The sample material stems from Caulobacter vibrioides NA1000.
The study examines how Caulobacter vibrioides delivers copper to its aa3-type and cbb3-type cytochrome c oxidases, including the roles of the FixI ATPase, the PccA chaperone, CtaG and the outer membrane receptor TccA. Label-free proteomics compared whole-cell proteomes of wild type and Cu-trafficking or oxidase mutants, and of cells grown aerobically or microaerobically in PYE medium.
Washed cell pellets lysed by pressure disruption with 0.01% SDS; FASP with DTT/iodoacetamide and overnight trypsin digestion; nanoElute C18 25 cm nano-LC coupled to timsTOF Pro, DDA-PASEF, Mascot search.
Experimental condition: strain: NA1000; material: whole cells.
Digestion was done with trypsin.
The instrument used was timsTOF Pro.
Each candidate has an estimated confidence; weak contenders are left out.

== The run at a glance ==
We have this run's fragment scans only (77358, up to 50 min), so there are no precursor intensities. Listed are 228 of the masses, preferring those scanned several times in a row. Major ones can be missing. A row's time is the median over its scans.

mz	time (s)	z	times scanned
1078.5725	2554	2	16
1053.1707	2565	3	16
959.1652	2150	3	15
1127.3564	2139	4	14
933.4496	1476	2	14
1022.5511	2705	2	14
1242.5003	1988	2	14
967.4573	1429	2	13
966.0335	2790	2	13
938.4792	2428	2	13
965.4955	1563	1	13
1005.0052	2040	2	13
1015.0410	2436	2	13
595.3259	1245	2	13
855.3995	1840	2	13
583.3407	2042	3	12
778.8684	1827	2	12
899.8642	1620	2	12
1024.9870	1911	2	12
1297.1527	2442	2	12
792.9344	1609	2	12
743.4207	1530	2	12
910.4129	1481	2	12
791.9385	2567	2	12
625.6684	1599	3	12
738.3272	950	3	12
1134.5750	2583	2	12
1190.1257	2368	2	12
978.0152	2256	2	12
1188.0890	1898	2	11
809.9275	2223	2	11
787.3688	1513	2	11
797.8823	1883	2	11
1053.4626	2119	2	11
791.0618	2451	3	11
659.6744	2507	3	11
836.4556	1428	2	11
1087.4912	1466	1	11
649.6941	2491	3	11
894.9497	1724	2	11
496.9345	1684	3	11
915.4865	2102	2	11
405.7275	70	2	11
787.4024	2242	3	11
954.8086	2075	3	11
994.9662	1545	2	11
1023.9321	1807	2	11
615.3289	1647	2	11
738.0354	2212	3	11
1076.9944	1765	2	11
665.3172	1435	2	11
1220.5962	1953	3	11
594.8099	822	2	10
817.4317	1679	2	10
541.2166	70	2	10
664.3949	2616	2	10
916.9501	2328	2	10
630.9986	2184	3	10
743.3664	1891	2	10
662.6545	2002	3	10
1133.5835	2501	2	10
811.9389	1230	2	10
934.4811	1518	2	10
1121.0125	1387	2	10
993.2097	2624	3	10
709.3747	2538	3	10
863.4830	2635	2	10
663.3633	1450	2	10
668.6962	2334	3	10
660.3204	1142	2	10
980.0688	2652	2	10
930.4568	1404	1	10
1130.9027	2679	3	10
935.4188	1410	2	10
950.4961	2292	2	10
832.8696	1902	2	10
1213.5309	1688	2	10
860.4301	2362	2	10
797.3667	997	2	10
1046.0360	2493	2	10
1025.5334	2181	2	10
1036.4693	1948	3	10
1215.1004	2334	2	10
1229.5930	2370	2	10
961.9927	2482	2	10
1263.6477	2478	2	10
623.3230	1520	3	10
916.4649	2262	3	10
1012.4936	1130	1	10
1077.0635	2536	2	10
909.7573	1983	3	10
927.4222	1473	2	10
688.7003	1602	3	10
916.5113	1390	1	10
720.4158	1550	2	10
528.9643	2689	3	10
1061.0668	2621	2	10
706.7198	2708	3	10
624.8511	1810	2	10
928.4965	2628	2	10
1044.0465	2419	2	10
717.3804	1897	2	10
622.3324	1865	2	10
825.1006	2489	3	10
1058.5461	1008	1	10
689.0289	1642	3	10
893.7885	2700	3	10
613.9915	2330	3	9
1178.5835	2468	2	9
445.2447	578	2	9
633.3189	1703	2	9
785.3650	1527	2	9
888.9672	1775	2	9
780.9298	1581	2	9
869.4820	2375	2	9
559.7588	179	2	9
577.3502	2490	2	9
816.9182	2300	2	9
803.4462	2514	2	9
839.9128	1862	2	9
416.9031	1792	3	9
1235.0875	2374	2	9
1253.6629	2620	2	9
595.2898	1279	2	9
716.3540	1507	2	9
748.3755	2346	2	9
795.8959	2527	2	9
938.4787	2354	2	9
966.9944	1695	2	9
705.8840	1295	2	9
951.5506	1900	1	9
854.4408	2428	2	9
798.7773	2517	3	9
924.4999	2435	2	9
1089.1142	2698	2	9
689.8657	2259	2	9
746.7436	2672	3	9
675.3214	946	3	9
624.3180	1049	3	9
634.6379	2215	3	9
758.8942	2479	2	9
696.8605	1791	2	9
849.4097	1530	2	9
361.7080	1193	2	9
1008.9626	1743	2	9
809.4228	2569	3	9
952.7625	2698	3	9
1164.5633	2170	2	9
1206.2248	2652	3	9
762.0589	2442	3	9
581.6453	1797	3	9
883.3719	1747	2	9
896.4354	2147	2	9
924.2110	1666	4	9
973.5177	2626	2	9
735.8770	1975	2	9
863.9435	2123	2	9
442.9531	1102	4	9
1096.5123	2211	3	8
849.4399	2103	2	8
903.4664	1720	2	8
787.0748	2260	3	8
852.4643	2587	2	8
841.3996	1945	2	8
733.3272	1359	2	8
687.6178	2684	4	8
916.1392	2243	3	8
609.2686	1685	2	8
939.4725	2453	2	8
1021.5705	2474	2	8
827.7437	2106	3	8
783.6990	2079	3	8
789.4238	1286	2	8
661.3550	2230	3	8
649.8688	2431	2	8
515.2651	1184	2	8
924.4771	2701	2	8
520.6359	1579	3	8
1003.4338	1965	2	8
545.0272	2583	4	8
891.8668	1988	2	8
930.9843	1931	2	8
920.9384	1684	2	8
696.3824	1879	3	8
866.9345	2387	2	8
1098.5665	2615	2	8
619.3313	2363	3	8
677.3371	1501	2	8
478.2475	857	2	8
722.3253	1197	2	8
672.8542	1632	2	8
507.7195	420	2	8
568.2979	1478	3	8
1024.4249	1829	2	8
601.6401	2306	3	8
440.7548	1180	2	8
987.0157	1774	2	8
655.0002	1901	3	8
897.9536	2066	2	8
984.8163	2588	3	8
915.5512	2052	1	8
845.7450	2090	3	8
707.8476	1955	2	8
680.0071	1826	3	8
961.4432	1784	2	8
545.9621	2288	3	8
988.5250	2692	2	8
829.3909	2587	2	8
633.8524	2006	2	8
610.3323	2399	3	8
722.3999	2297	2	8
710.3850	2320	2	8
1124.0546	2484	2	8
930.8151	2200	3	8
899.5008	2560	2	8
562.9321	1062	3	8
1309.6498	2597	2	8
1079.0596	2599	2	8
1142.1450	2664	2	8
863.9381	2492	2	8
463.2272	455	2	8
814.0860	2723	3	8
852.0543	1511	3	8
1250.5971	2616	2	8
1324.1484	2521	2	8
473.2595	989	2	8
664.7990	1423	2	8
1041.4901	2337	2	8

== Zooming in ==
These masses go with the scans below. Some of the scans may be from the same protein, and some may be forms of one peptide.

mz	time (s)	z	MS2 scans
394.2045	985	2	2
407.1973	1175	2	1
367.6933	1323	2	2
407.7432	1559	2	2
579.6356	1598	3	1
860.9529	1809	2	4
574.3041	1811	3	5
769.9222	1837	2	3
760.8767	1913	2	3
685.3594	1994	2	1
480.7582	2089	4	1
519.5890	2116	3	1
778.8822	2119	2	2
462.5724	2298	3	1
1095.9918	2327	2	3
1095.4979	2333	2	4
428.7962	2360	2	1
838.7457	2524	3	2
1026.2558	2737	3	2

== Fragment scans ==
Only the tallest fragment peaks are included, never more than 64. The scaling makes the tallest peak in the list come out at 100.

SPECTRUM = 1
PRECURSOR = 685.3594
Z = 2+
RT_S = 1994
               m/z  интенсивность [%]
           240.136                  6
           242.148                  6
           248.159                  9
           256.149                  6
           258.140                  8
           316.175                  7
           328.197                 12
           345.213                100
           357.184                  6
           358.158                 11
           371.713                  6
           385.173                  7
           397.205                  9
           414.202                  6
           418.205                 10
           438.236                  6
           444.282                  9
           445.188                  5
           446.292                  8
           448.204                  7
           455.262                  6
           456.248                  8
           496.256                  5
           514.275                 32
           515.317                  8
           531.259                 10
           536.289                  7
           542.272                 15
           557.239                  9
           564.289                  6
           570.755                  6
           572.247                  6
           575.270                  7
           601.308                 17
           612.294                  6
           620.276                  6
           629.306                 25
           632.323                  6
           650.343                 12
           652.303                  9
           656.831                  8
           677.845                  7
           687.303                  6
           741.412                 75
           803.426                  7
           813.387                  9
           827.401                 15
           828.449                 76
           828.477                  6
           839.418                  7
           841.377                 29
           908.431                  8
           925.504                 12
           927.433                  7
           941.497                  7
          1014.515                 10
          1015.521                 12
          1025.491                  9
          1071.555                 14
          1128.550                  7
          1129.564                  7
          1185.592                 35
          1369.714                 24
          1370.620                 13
Ion assignments:
y2 248.159
y3 345.213
y4 444.282
y5 515.317
y7 741.412
y8 828.449
y9 1014.515
y10 1071.555
y11 1128.550
y12 1185.592
b3 242.148
b6 542.272
b7 629.306
b11 1025.491
b10-18 908.431
a6 514.275
a7 601.308
parent 1369.714
int. SPEA 385.173
int. PEAV 397.205
y9 isotope 1015.521
Best candidate: ALGGGWSPEAVPTK
Confidence: 99%

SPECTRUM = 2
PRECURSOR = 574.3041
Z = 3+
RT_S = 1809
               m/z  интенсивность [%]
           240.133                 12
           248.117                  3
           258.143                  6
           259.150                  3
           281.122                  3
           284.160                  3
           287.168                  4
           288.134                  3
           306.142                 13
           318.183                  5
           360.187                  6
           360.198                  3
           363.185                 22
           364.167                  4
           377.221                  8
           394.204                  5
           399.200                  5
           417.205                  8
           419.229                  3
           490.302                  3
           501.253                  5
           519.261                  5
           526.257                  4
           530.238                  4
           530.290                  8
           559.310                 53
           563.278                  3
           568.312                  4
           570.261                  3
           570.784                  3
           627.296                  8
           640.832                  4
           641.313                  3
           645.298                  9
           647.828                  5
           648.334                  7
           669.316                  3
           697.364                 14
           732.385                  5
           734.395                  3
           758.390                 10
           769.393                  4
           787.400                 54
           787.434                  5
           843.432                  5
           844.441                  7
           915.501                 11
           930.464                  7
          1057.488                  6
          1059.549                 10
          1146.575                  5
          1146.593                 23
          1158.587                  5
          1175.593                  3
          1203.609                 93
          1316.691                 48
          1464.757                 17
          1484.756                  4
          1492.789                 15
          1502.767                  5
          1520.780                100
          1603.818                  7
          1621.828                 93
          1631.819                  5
Ion assignments:
y3 363.185
y5 559.310
y7 787.400
y7^2+ 394.204
y8 915.501
y10 1059.549
y11 1146.575
y12 1203.609
y13 1316.691
y14^2+ 732.385
y15 1520.780
y16 1621.828
b3 258.143
y7-18 769.393
y15-18 1502.767
y16-18 1603.818
b3-18 240.133
int. PVS 284.160
int. GFL 318.183
int. SGSK 360.187
int. TGFL 419.229
Best candidate: VTGFLGSGSKPMPVSEK
Confidence: 99%

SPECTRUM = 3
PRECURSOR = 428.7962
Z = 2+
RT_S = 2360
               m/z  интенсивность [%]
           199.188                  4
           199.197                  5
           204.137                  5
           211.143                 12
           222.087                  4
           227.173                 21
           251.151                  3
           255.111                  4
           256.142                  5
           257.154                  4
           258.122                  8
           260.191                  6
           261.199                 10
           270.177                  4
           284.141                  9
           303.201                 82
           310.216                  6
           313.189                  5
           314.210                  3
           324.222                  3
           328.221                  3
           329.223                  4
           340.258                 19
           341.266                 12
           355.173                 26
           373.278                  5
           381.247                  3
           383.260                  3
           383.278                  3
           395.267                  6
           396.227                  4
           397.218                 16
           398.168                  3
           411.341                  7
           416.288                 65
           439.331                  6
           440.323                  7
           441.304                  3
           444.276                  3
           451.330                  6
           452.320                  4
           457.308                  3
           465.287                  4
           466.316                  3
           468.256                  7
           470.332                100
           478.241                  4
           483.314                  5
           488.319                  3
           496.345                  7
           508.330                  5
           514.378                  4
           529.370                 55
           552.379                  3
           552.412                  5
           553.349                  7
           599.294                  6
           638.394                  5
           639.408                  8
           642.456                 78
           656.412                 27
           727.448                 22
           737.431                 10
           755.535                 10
Ion assignments:
y2 204.137
y3 303.201
y4 416.288
y5 529.370
y6 642.456
y7 755.535
b3 328.221
b4 441.304
b3-18 310.216
int. LLI 340.258
Best candidate: TLLILVGK
Confidence: 99%

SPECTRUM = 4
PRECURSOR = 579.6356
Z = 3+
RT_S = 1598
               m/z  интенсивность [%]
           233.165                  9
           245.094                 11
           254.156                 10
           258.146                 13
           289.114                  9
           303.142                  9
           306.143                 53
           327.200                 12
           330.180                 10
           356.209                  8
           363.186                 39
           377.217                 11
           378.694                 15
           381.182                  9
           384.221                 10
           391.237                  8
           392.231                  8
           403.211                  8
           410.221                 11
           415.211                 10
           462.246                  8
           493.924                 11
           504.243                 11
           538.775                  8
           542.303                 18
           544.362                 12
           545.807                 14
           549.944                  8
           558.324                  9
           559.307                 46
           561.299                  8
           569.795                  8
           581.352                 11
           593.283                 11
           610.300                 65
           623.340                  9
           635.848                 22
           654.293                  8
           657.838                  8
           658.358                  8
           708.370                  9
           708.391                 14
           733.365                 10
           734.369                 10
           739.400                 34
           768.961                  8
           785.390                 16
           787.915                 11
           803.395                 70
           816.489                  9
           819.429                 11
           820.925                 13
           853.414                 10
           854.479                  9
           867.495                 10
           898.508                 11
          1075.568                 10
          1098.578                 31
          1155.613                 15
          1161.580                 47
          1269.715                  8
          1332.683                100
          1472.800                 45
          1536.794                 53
Relative to scan 2, this peptide measures about 15.99 Da heavier. The peaks in common include scan 2's b3, y3 and y5. Shifted by that mass: scan 2's y7 to 803.395, y13 to 1332.683, y15 to 1536.794.
Ion assignments:
y3 363.186
y5 559.307
y7 803.395
y12^2+ 610.300
y13 1332.683
y14^3+ 493.924
y15 1536.794
y16^2+ 819.429
b3 258.146
y7-64 739.400
y7-18 785.390
y8-64 867.495
y11-64 1098.578
y13-18^2+ 657.838
b12-17 1161.580
int. PM(ox) 245.094
int. GSGS 289.114
int. TGF 306.143
Best candidate: VTGFLGSGSKPM(ox)PVSEK
Confidence: 99%

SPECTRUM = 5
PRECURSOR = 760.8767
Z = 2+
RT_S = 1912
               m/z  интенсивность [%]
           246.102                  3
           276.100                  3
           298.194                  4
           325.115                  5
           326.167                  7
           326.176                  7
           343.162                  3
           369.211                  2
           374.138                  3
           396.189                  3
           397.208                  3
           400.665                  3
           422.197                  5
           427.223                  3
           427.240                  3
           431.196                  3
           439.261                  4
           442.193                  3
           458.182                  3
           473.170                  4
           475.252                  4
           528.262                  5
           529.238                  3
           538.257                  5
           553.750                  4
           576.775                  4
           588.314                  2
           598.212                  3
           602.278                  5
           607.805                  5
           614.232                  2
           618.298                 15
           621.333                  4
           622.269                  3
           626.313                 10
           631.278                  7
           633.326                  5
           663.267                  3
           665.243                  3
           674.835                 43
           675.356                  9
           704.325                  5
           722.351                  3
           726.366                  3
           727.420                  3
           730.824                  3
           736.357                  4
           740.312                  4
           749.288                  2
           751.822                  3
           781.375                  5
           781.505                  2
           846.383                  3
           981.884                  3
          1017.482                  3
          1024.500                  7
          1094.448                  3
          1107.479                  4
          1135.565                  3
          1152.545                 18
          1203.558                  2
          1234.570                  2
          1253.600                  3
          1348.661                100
Ion assignments:
y5 618.298
y6 781.375
y9 1152.545
y9^2+ 576.775
y10^2+ 626.313
y11 1348.661
y11^2+ 674.835
b4 369.211
b9 1017.482
y10-17 1234.570
int. NQ(deam)V 343.162
Best candidate: ATPVELEYNQ(deam)VEK
Confidence: 40%
Alternatives: ATPVELEYN(deam)QVEK (confidence 15%); other (confidence 45%)

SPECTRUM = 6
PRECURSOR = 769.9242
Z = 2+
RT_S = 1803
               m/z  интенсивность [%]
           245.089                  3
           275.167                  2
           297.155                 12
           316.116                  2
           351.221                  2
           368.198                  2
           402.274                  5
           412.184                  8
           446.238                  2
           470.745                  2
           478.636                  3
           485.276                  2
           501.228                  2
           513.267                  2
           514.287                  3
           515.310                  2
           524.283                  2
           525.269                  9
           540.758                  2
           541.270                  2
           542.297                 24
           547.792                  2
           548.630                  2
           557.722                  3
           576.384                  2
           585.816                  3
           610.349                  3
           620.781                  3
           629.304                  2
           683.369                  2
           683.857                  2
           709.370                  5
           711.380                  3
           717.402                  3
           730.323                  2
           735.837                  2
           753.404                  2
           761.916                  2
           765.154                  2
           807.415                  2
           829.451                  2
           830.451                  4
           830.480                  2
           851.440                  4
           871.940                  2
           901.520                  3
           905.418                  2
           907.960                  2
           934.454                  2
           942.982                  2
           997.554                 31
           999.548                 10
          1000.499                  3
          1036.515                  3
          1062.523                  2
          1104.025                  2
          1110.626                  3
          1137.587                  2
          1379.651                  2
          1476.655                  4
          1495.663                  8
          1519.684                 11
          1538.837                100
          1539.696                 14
Ion assignments:
y4 402.274
y8 829.451
y10 997.554
y11 1110.626
b5 542.297
b11 1137.587
b3-18 297.155
b4-17 412.184
b5-18 524.283
b5-17 525.269
parent 1538.837
int. KENL 485.276
Best candidate: GKENLPAGPC(cam)IIAAK
Confidence: 90%

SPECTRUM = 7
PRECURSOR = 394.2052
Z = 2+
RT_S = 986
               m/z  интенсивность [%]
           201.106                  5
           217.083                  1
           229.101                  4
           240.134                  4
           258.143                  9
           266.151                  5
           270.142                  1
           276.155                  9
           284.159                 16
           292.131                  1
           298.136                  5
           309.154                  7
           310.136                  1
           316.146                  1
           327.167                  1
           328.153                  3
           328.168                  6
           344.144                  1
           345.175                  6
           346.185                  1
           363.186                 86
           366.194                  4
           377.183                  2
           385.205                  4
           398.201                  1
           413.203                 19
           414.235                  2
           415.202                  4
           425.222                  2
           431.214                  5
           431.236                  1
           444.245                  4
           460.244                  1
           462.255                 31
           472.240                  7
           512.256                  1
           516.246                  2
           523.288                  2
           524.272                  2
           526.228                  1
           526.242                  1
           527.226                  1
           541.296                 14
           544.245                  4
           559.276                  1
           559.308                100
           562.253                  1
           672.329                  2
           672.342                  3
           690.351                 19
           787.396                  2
Ion assignments:
y2 276.155
y3 363.186
y4 462.255
y5 559.308
y6 690.351
b2 229.101
b4 425.222
b5 512.256
y2-18 258.143
y3-18 345.175
y4-18 444.245
y5-18 541.296
y6-18 672.342
a2 201.106
parent-18^2+ 385.205
int. SE 217.083
int. PVS-18 266.151
int. PVS 284.159
int. MPV 328.168
int. PVSE 413.203
int. MPVS 415.202
Best candidate: PMPVSEK
Confidence: 99%

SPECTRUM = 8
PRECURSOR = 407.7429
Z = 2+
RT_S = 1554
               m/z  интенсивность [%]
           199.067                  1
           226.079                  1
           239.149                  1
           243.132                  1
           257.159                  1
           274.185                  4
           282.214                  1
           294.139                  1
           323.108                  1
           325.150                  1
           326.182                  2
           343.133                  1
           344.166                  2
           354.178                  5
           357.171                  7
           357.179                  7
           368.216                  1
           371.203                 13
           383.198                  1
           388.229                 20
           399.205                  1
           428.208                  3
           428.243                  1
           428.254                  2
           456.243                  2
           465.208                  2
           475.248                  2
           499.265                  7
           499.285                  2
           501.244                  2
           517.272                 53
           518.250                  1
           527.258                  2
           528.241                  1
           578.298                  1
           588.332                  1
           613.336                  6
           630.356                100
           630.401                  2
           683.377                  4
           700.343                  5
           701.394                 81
Ion assignments:
y2 274.185
y3 388.229
y4 517.272
y5 630.356
y6 701.394
y2-17 257.159
y3-17 371.203
y4-18 499.265
y6-18 683.377
int. LE 243.132
int. LEN 357.179
int. LENV 456.243
Best candidate: LALENVR
Confidence: 90%
Alternatives: IALENVR (confidence 5%)

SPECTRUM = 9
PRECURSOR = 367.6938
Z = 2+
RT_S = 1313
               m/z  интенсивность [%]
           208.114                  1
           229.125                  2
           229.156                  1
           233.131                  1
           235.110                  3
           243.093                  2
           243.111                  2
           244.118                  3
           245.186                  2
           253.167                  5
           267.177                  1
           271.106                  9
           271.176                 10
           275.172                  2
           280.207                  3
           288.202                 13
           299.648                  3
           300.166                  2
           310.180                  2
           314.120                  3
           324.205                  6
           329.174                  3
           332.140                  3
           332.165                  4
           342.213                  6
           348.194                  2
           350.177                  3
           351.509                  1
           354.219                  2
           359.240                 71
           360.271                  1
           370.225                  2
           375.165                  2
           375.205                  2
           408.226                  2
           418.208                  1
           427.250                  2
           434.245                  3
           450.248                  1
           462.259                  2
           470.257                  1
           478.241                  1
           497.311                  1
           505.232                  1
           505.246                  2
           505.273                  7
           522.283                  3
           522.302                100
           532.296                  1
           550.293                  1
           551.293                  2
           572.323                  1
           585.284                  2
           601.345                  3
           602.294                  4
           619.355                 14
Ion assignments: nothing assigned
Best candidate: unknown

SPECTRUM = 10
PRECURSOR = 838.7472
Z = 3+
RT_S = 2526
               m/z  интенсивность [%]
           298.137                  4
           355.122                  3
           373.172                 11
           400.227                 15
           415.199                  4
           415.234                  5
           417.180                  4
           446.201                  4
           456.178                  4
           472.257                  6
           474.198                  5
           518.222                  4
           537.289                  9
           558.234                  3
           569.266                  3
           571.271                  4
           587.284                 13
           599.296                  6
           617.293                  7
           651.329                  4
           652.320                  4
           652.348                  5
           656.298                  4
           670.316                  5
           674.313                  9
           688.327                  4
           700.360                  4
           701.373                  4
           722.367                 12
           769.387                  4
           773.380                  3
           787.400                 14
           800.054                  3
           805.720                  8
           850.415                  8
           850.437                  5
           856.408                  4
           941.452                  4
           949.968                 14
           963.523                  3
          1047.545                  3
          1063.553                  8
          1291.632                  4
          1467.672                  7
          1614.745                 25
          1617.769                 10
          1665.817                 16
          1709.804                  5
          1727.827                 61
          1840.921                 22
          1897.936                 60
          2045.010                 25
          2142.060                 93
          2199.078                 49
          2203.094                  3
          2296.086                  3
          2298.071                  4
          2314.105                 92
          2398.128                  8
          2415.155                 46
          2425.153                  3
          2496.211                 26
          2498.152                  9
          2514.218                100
Ion assignments:
y3 400.227
y4 537.289
y5 651.329
y6 722.367
y7 850.437
y8 963.523
y12 1467.672
y13 1614.745
y14 1727.827
y15 1840.921
y16 1897.936
y17 2045.010
y18 2142.060
y19 2199.078
y20 2314.105
y21 2415.155
y21^3+ 805.720
b4 373.172
b6 617.293
b7 674.313
b8 787.400
b10 1047.545
y14-18 1709.804
y20-18 2296.086
y21-17 2398.128
b3-18 298.137
b7-18 656.298
b8-18 769.387
parent 2514.218
int. PFGI 415.234
int. DGPF 417.180
Best candidate: VTDGPFGIIFC(cam)NETIQANHPQR
Confidence: 99%

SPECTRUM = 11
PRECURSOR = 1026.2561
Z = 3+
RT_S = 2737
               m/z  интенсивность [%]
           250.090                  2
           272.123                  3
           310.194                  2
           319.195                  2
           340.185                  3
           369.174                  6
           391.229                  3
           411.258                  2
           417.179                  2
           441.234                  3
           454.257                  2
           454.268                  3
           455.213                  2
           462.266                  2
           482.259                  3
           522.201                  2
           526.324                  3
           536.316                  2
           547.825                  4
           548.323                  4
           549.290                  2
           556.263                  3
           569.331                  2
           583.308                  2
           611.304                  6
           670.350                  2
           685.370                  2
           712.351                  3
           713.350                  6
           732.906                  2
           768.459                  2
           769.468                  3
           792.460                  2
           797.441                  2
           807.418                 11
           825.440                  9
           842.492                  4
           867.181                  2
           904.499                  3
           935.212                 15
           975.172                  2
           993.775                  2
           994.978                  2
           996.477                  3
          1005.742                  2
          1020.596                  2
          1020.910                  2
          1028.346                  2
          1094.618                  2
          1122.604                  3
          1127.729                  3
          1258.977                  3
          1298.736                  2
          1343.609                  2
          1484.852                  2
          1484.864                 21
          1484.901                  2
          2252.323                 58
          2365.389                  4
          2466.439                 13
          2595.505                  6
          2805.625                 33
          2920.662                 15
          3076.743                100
Ion assignments:
y11 1094.618
y11^2+ 547.825
y15 1484.864
y17^2+ 842.492
y23 2252.323
y24 2365.389
y25 2466.439
y26 2595.505
y28 2805.625
y29 2920.662
b3 272.123
b4 369.174
b5 482.259
b6 611.304
b7 712.351
b8 825.440
b11 1122.604
b8-18 807.418
a5 454.268
a6 583.308
a8 797.441
parent-17^3+ 1020.596
parent 3076.743
int. PLE 340.185
int. TLPV 411.258
int. PLET 441.234
int. DPLE 455.213
int. PVTASL 569.331
y11^2+ isotope 548.323
Best candidate: GVDPLETLPVTASLAKPPPVPAATPGQLLAR
Confidence: 90%

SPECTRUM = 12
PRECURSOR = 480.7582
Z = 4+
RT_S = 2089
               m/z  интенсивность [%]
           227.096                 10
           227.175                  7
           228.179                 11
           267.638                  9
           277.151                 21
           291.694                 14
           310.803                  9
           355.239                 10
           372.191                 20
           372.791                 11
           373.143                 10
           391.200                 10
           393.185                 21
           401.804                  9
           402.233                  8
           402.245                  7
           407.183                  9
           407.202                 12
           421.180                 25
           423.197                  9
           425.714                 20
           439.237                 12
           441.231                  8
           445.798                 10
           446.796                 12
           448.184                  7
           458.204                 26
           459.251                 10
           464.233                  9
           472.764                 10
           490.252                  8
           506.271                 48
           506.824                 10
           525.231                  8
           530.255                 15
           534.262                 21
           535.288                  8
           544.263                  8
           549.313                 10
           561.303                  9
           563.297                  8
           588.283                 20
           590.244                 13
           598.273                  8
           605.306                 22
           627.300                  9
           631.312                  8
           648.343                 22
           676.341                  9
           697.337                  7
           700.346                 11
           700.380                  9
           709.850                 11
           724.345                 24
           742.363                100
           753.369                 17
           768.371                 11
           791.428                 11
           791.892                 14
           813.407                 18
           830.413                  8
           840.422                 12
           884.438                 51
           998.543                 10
Ion assignments:
y3 459.251
y4 588.283
y6 742.363
y7 813.407
y7^2+ 407.202
y8 884.438
b2 227.175
y5-18 627.300
y6-18 724.345
y9-18^2+ 490.252
y13-18^2+ 700.346
int. PEGH 421.180
int. PEGHLA 605.306
Best candidate: ILIYPEGHLAAPGEHFR
Confidence: 90%

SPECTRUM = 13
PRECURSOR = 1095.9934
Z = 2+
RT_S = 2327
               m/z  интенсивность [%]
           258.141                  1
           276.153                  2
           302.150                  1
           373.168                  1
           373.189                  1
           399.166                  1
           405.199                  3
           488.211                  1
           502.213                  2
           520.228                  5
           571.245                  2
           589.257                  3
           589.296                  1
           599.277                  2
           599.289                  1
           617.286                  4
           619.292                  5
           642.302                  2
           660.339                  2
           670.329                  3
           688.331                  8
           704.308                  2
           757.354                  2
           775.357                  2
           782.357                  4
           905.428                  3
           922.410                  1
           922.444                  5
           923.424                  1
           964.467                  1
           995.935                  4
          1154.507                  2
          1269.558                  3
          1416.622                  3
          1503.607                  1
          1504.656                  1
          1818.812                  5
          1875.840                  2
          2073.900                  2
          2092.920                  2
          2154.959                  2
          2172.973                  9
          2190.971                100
Ion assignments:
y2 276.153
y3 405.199
y4 520.228
y5 619.292
y6 782.357
y10 1154.507
y11 1269.558
y12 1416.622
y16 1818.812
y17 1875.840
y18^2+ 995.935
b4 373.168
b6 617.286
b7 688.331
b8 775.357
b9 922.444
y2-18 258.141
y4-18 502.213
y19-18 2073.900
b6-18 599.277
b7-18 670.329
b8-18 757.354
a6 589.296
a7 660.339
parent 2190.971
int. GPF 302.150
int. GPFA 373.189
Best candidate: VTDGPFASFN(deam)GSVEYVDEEK
Confidence: 98%

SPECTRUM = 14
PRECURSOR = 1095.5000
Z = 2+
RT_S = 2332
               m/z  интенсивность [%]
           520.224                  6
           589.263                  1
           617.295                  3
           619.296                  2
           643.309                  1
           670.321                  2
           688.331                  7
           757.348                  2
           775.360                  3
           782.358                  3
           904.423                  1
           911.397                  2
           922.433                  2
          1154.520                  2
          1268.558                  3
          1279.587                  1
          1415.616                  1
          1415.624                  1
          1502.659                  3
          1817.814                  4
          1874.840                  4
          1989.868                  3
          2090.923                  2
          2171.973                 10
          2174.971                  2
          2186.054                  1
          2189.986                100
Relative to scan 13, this peptide measures about 0.99 Da lighter. Recurring here: that scan's b6, b7, b8, b9, y4, y5, y6 and y10. Moved by the same mass: that scan's y11 to 1268.558, y12 to 1415.624, y16 to 1817.814, y17 to 1874.840.
Ion assignments:
y4 520.224
y5 619.296
y6 782.358
y7 911.397
y10 1154.520
y11 1268.558
y12 1415.624
y13 1502.659
y16 1817.814
y17 1874.840
y18 1989.868
y19 2090.923
b6 617.295
b7 688.331
b8 775.360
b9 922.433
b13 1279.587
b7-18 670.321
b8-18 757.348
b9-18 904.423
parent 2189.986
Best candidate: VTDGPFASFNGSVEYVDEEK
Confidence: 99%

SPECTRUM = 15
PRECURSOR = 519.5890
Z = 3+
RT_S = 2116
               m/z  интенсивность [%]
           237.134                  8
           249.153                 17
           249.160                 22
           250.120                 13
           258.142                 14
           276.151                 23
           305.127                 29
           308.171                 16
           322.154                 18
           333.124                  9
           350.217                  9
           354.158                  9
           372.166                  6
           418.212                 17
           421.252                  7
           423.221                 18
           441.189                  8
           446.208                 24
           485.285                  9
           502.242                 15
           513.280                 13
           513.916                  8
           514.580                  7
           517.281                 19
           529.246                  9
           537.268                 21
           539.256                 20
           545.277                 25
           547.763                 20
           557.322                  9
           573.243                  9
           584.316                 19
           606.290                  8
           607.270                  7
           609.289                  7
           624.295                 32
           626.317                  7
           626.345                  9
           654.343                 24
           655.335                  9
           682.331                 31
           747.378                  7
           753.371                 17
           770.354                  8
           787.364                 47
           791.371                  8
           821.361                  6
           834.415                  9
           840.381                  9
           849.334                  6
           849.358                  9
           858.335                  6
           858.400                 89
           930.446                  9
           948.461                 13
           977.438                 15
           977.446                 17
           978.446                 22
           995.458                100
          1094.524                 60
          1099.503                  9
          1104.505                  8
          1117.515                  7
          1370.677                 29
Ion assignments:
y2 276.151
y3 423.221
y4 537.268
y5 624.295
y6 787.364
y7 858.400
y8 995.458
y9 1094.524
y9^2+ 547.763
y11 1370.677
y2-18 258.142
y5-18 606.290
y5-17 607.270
y7-18 840.381
y8-18 977.446
y8-17 978.446
y9-17^2+ 539.256
b9-17 1117.515
a2 322.154
parent-17^3+ 513.916
int. VH 237.134
int. VHA 308.171
int. IVH 350.217
int. HAY 372.166
int. IVHA 421.252
int. YIVH 513.280
Best candidate: WYIVHAYSNFEK
Confidence: 99%

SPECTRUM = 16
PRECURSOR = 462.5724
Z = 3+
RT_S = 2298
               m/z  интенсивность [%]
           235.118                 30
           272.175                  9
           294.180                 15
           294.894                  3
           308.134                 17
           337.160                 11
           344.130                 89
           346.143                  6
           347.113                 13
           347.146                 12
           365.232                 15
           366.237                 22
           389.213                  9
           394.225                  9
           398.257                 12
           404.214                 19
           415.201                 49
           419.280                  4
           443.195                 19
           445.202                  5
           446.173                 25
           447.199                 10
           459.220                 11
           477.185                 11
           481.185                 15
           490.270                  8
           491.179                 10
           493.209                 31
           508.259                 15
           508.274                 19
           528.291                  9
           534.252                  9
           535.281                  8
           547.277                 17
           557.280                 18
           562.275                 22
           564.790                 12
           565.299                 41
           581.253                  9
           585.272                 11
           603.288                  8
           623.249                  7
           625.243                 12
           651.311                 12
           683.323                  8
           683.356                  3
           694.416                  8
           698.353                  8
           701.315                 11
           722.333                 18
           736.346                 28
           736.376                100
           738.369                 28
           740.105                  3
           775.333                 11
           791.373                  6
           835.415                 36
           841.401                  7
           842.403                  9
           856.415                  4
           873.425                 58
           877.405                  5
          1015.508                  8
Ion assignments:
y2 294.180
y4 508.274
y6 736.376
y7 873.425
y9 1015.508
y9^2+ 508.259
y10^2+ 564.790
y4-18 490.270
y7-17 856.415
int. MDV 346.143
int. PMDV 443.195
int. HPMD 481.185
int. MDVF 493.209
Best candidate: AWLAAHPMDVFK
Confidence: 99%

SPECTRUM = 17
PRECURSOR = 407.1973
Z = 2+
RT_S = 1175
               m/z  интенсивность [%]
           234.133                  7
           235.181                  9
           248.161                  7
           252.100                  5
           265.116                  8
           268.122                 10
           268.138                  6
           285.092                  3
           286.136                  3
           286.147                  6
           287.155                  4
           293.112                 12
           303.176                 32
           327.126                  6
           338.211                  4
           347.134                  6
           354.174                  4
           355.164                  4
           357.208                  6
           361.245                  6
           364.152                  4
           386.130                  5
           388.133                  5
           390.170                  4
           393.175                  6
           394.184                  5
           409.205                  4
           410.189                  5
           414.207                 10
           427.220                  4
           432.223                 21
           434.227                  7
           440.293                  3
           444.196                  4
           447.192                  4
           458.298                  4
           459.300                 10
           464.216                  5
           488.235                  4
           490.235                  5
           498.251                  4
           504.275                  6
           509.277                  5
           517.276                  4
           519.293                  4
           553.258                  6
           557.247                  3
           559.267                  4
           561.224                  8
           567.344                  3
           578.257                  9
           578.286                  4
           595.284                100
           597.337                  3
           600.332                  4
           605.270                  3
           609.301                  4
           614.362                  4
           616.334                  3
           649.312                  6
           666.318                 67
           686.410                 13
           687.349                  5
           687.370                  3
Ion assignments:
y3 303.176
y4 432.223
y5 595.284
y6 666.318
y3-17 286.147
y4-18 414.207
y5-17 578.257
int. YE-28 265.116
int. YE 293.112
int. AYE 364.152
Best candidate: FAYEGAR
Confidence: 99%

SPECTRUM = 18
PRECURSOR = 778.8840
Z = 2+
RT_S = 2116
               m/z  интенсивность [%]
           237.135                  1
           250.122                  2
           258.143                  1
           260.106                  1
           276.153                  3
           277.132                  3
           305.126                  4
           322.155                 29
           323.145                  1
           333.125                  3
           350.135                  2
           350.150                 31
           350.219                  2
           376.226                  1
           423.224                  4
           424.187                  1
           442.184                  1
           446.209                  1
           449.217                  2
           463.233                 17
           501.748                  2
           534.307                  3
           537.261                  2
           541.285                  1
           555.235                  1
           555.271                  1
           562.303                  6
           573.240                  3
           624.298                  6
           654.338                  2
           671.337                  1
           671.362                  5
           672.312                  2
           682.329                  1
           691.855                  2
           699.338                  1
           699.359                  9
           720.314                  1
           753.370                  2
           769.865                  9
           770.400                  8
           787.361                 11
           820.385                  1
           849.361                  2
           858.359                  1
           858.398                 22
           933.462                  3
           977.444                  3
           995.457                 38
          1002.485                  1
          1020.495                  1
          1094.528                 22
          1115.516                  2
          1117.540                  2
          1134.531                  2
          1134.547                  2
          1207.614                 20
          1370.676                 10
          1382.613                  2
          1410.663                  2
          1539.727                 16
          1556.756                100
Same neutral mass as scan 15, in a different charge state and at about the same time. The peaks in common include scan 15's y3, y4, y5, y6, y7, y8, y9 and y11.
Ion assignments:
y2 276.153
y3 423.224
y4 537.261
y5 624.298
y6 787.361
y7 858.398
y8 995.457
y9 1094.528
y10 1207.614
y11 1370.676
b2 350.150
b3 463.233
b4 562.303
b5 699.359
b6 770.400
b7 933.462
b8 1020.495
b9 1134.531
y2-18 258.143
y8-18 977.444
b8-18 1002.485
b8-18^2+ 501.748
a2 322.155
a4 534.307
a5 671.362
parent 1556.756
int. VH 237.135
int. IVH 350.219
Best candidate: WYIVHAYSNFEK
Confidence: 99%

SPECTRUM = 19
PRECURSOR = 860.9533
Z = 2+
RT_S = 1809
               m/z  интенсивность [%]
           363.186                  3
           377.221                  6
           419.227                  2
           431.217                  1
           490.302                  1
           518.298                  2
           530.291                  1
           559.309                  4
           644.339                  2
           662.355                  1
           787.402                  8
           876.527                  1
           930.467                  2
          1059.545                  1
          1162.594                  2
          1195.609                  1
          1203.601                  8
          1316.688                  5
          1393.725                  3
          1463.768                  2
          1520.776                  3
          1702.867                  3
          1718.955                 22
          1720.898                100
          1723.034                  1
The same neutral mass as scan 2, at another charge and at about the same time. Shared peaks include that scan's y3, y5, y7, y10, y12, y13 and y15.
Ion assignments:
y3 363.186
y5 559.309
y7 787.402
y10 1059.545
y12 1203.601
y13 1316.688
y14 1463.768
y15 1520.776
b5 518.298
b7 662.355
b12 1162.594
b7-18 644.339
a5 490.302
parent 1720.898
int. TGFL 419.227
Best candidate: VTGFLGSGSKPMPVSEK
Confidence: 99%

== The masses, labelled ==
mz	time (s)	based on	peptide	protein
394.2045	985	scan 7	PMPVSEK	nusG
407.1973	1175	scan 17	FAYEGAR	Outer membrane protein oprM (A0A0H3CB93)
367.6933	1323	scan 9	unknown	-
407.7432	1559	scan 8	LALENVR	lgt
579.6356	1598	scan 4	VTGFLGSGSKPM(ox)PVSEK	nusG
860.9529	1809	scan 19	VTGFLGSGSKPMPVSEK	nusG
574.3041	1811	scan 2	VTGFLGSGSKPMPVSEK	nusG
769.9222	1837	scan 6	GKENLPAGPC(cam)IIAAK	1-acyl-sn-glycerol-3-phosphate acyltransferase (A0A0H3C7S4)
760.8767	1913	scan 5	ATPVELEYNQ(deam)VEK (only a guess)	nusG, if the peptide is right
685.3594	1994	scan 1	ALGGGWSPEAVPTK	Outer membrane protein oprM (A0A0H3CB93)
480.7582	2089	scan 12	ILIYPEGHLAAPGEHFR	1-acyl-sn-glycerol-3-phosphate acyltransferase (A0A0H3C7S4)
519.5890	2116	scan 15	WYIVHAYSNFEK	nusG
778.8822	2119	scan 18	WYIVHAYSNFEK	nusG
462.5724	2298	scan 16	AWLAAHPMDVFK	lgt
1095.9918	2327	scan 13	VTDGPFASFN(deam)GSVEYVDEEK	nusG
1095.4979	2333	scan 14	VTDGPFASFNGSVEYVDEEK	nusG
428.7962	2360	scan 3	TLLILVGK	Outer membrane protein oprM (A0A0H3CB93)
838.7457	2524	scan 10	VTDGPFGIIFC(cam)NETIQANHPQR	lgt
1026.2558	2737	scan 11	GVDPLETLPVTASLAKPPPVPAATPGQLLAR	Outer membrane protein oprM (A0A0H3CB93)

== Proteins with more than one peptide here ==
- Scans 1, 3, 11 and 17: 4 peptides of Outer membrane protein oprM (CCNA_03299, A0A0H3CB93). These scans cover residues 183-189, 268-306 and 486-499 of its 503 residues.
- Scans 2, 4, 7, 13, 14, 15, 18 and 19: 4 peptides of Transcription termination/antitermination protein NusG (nusG, A0A0H3CCY8). These scans cover residues 13-24, 93-109 and 139-158 of its 185 residues. Scan 5 may belong here too.
- Scans 6 and 12: 2 peptides of 1-acyl-sn-glycerol-3-phosphate acyltransferase (CCNA_01932, A0A0H3C7S4). These scans cover residues 66-80 and 149-165 of its 272 residues.
- Scans 8, 10 and 16: 3 peptides of Phosphatidylglycerol--prolipoprotein diacylglyceryl transferase (lgt, B8GZV6). These scans cover residues 96-107, 169-190 and 247-253 of its 302 residues.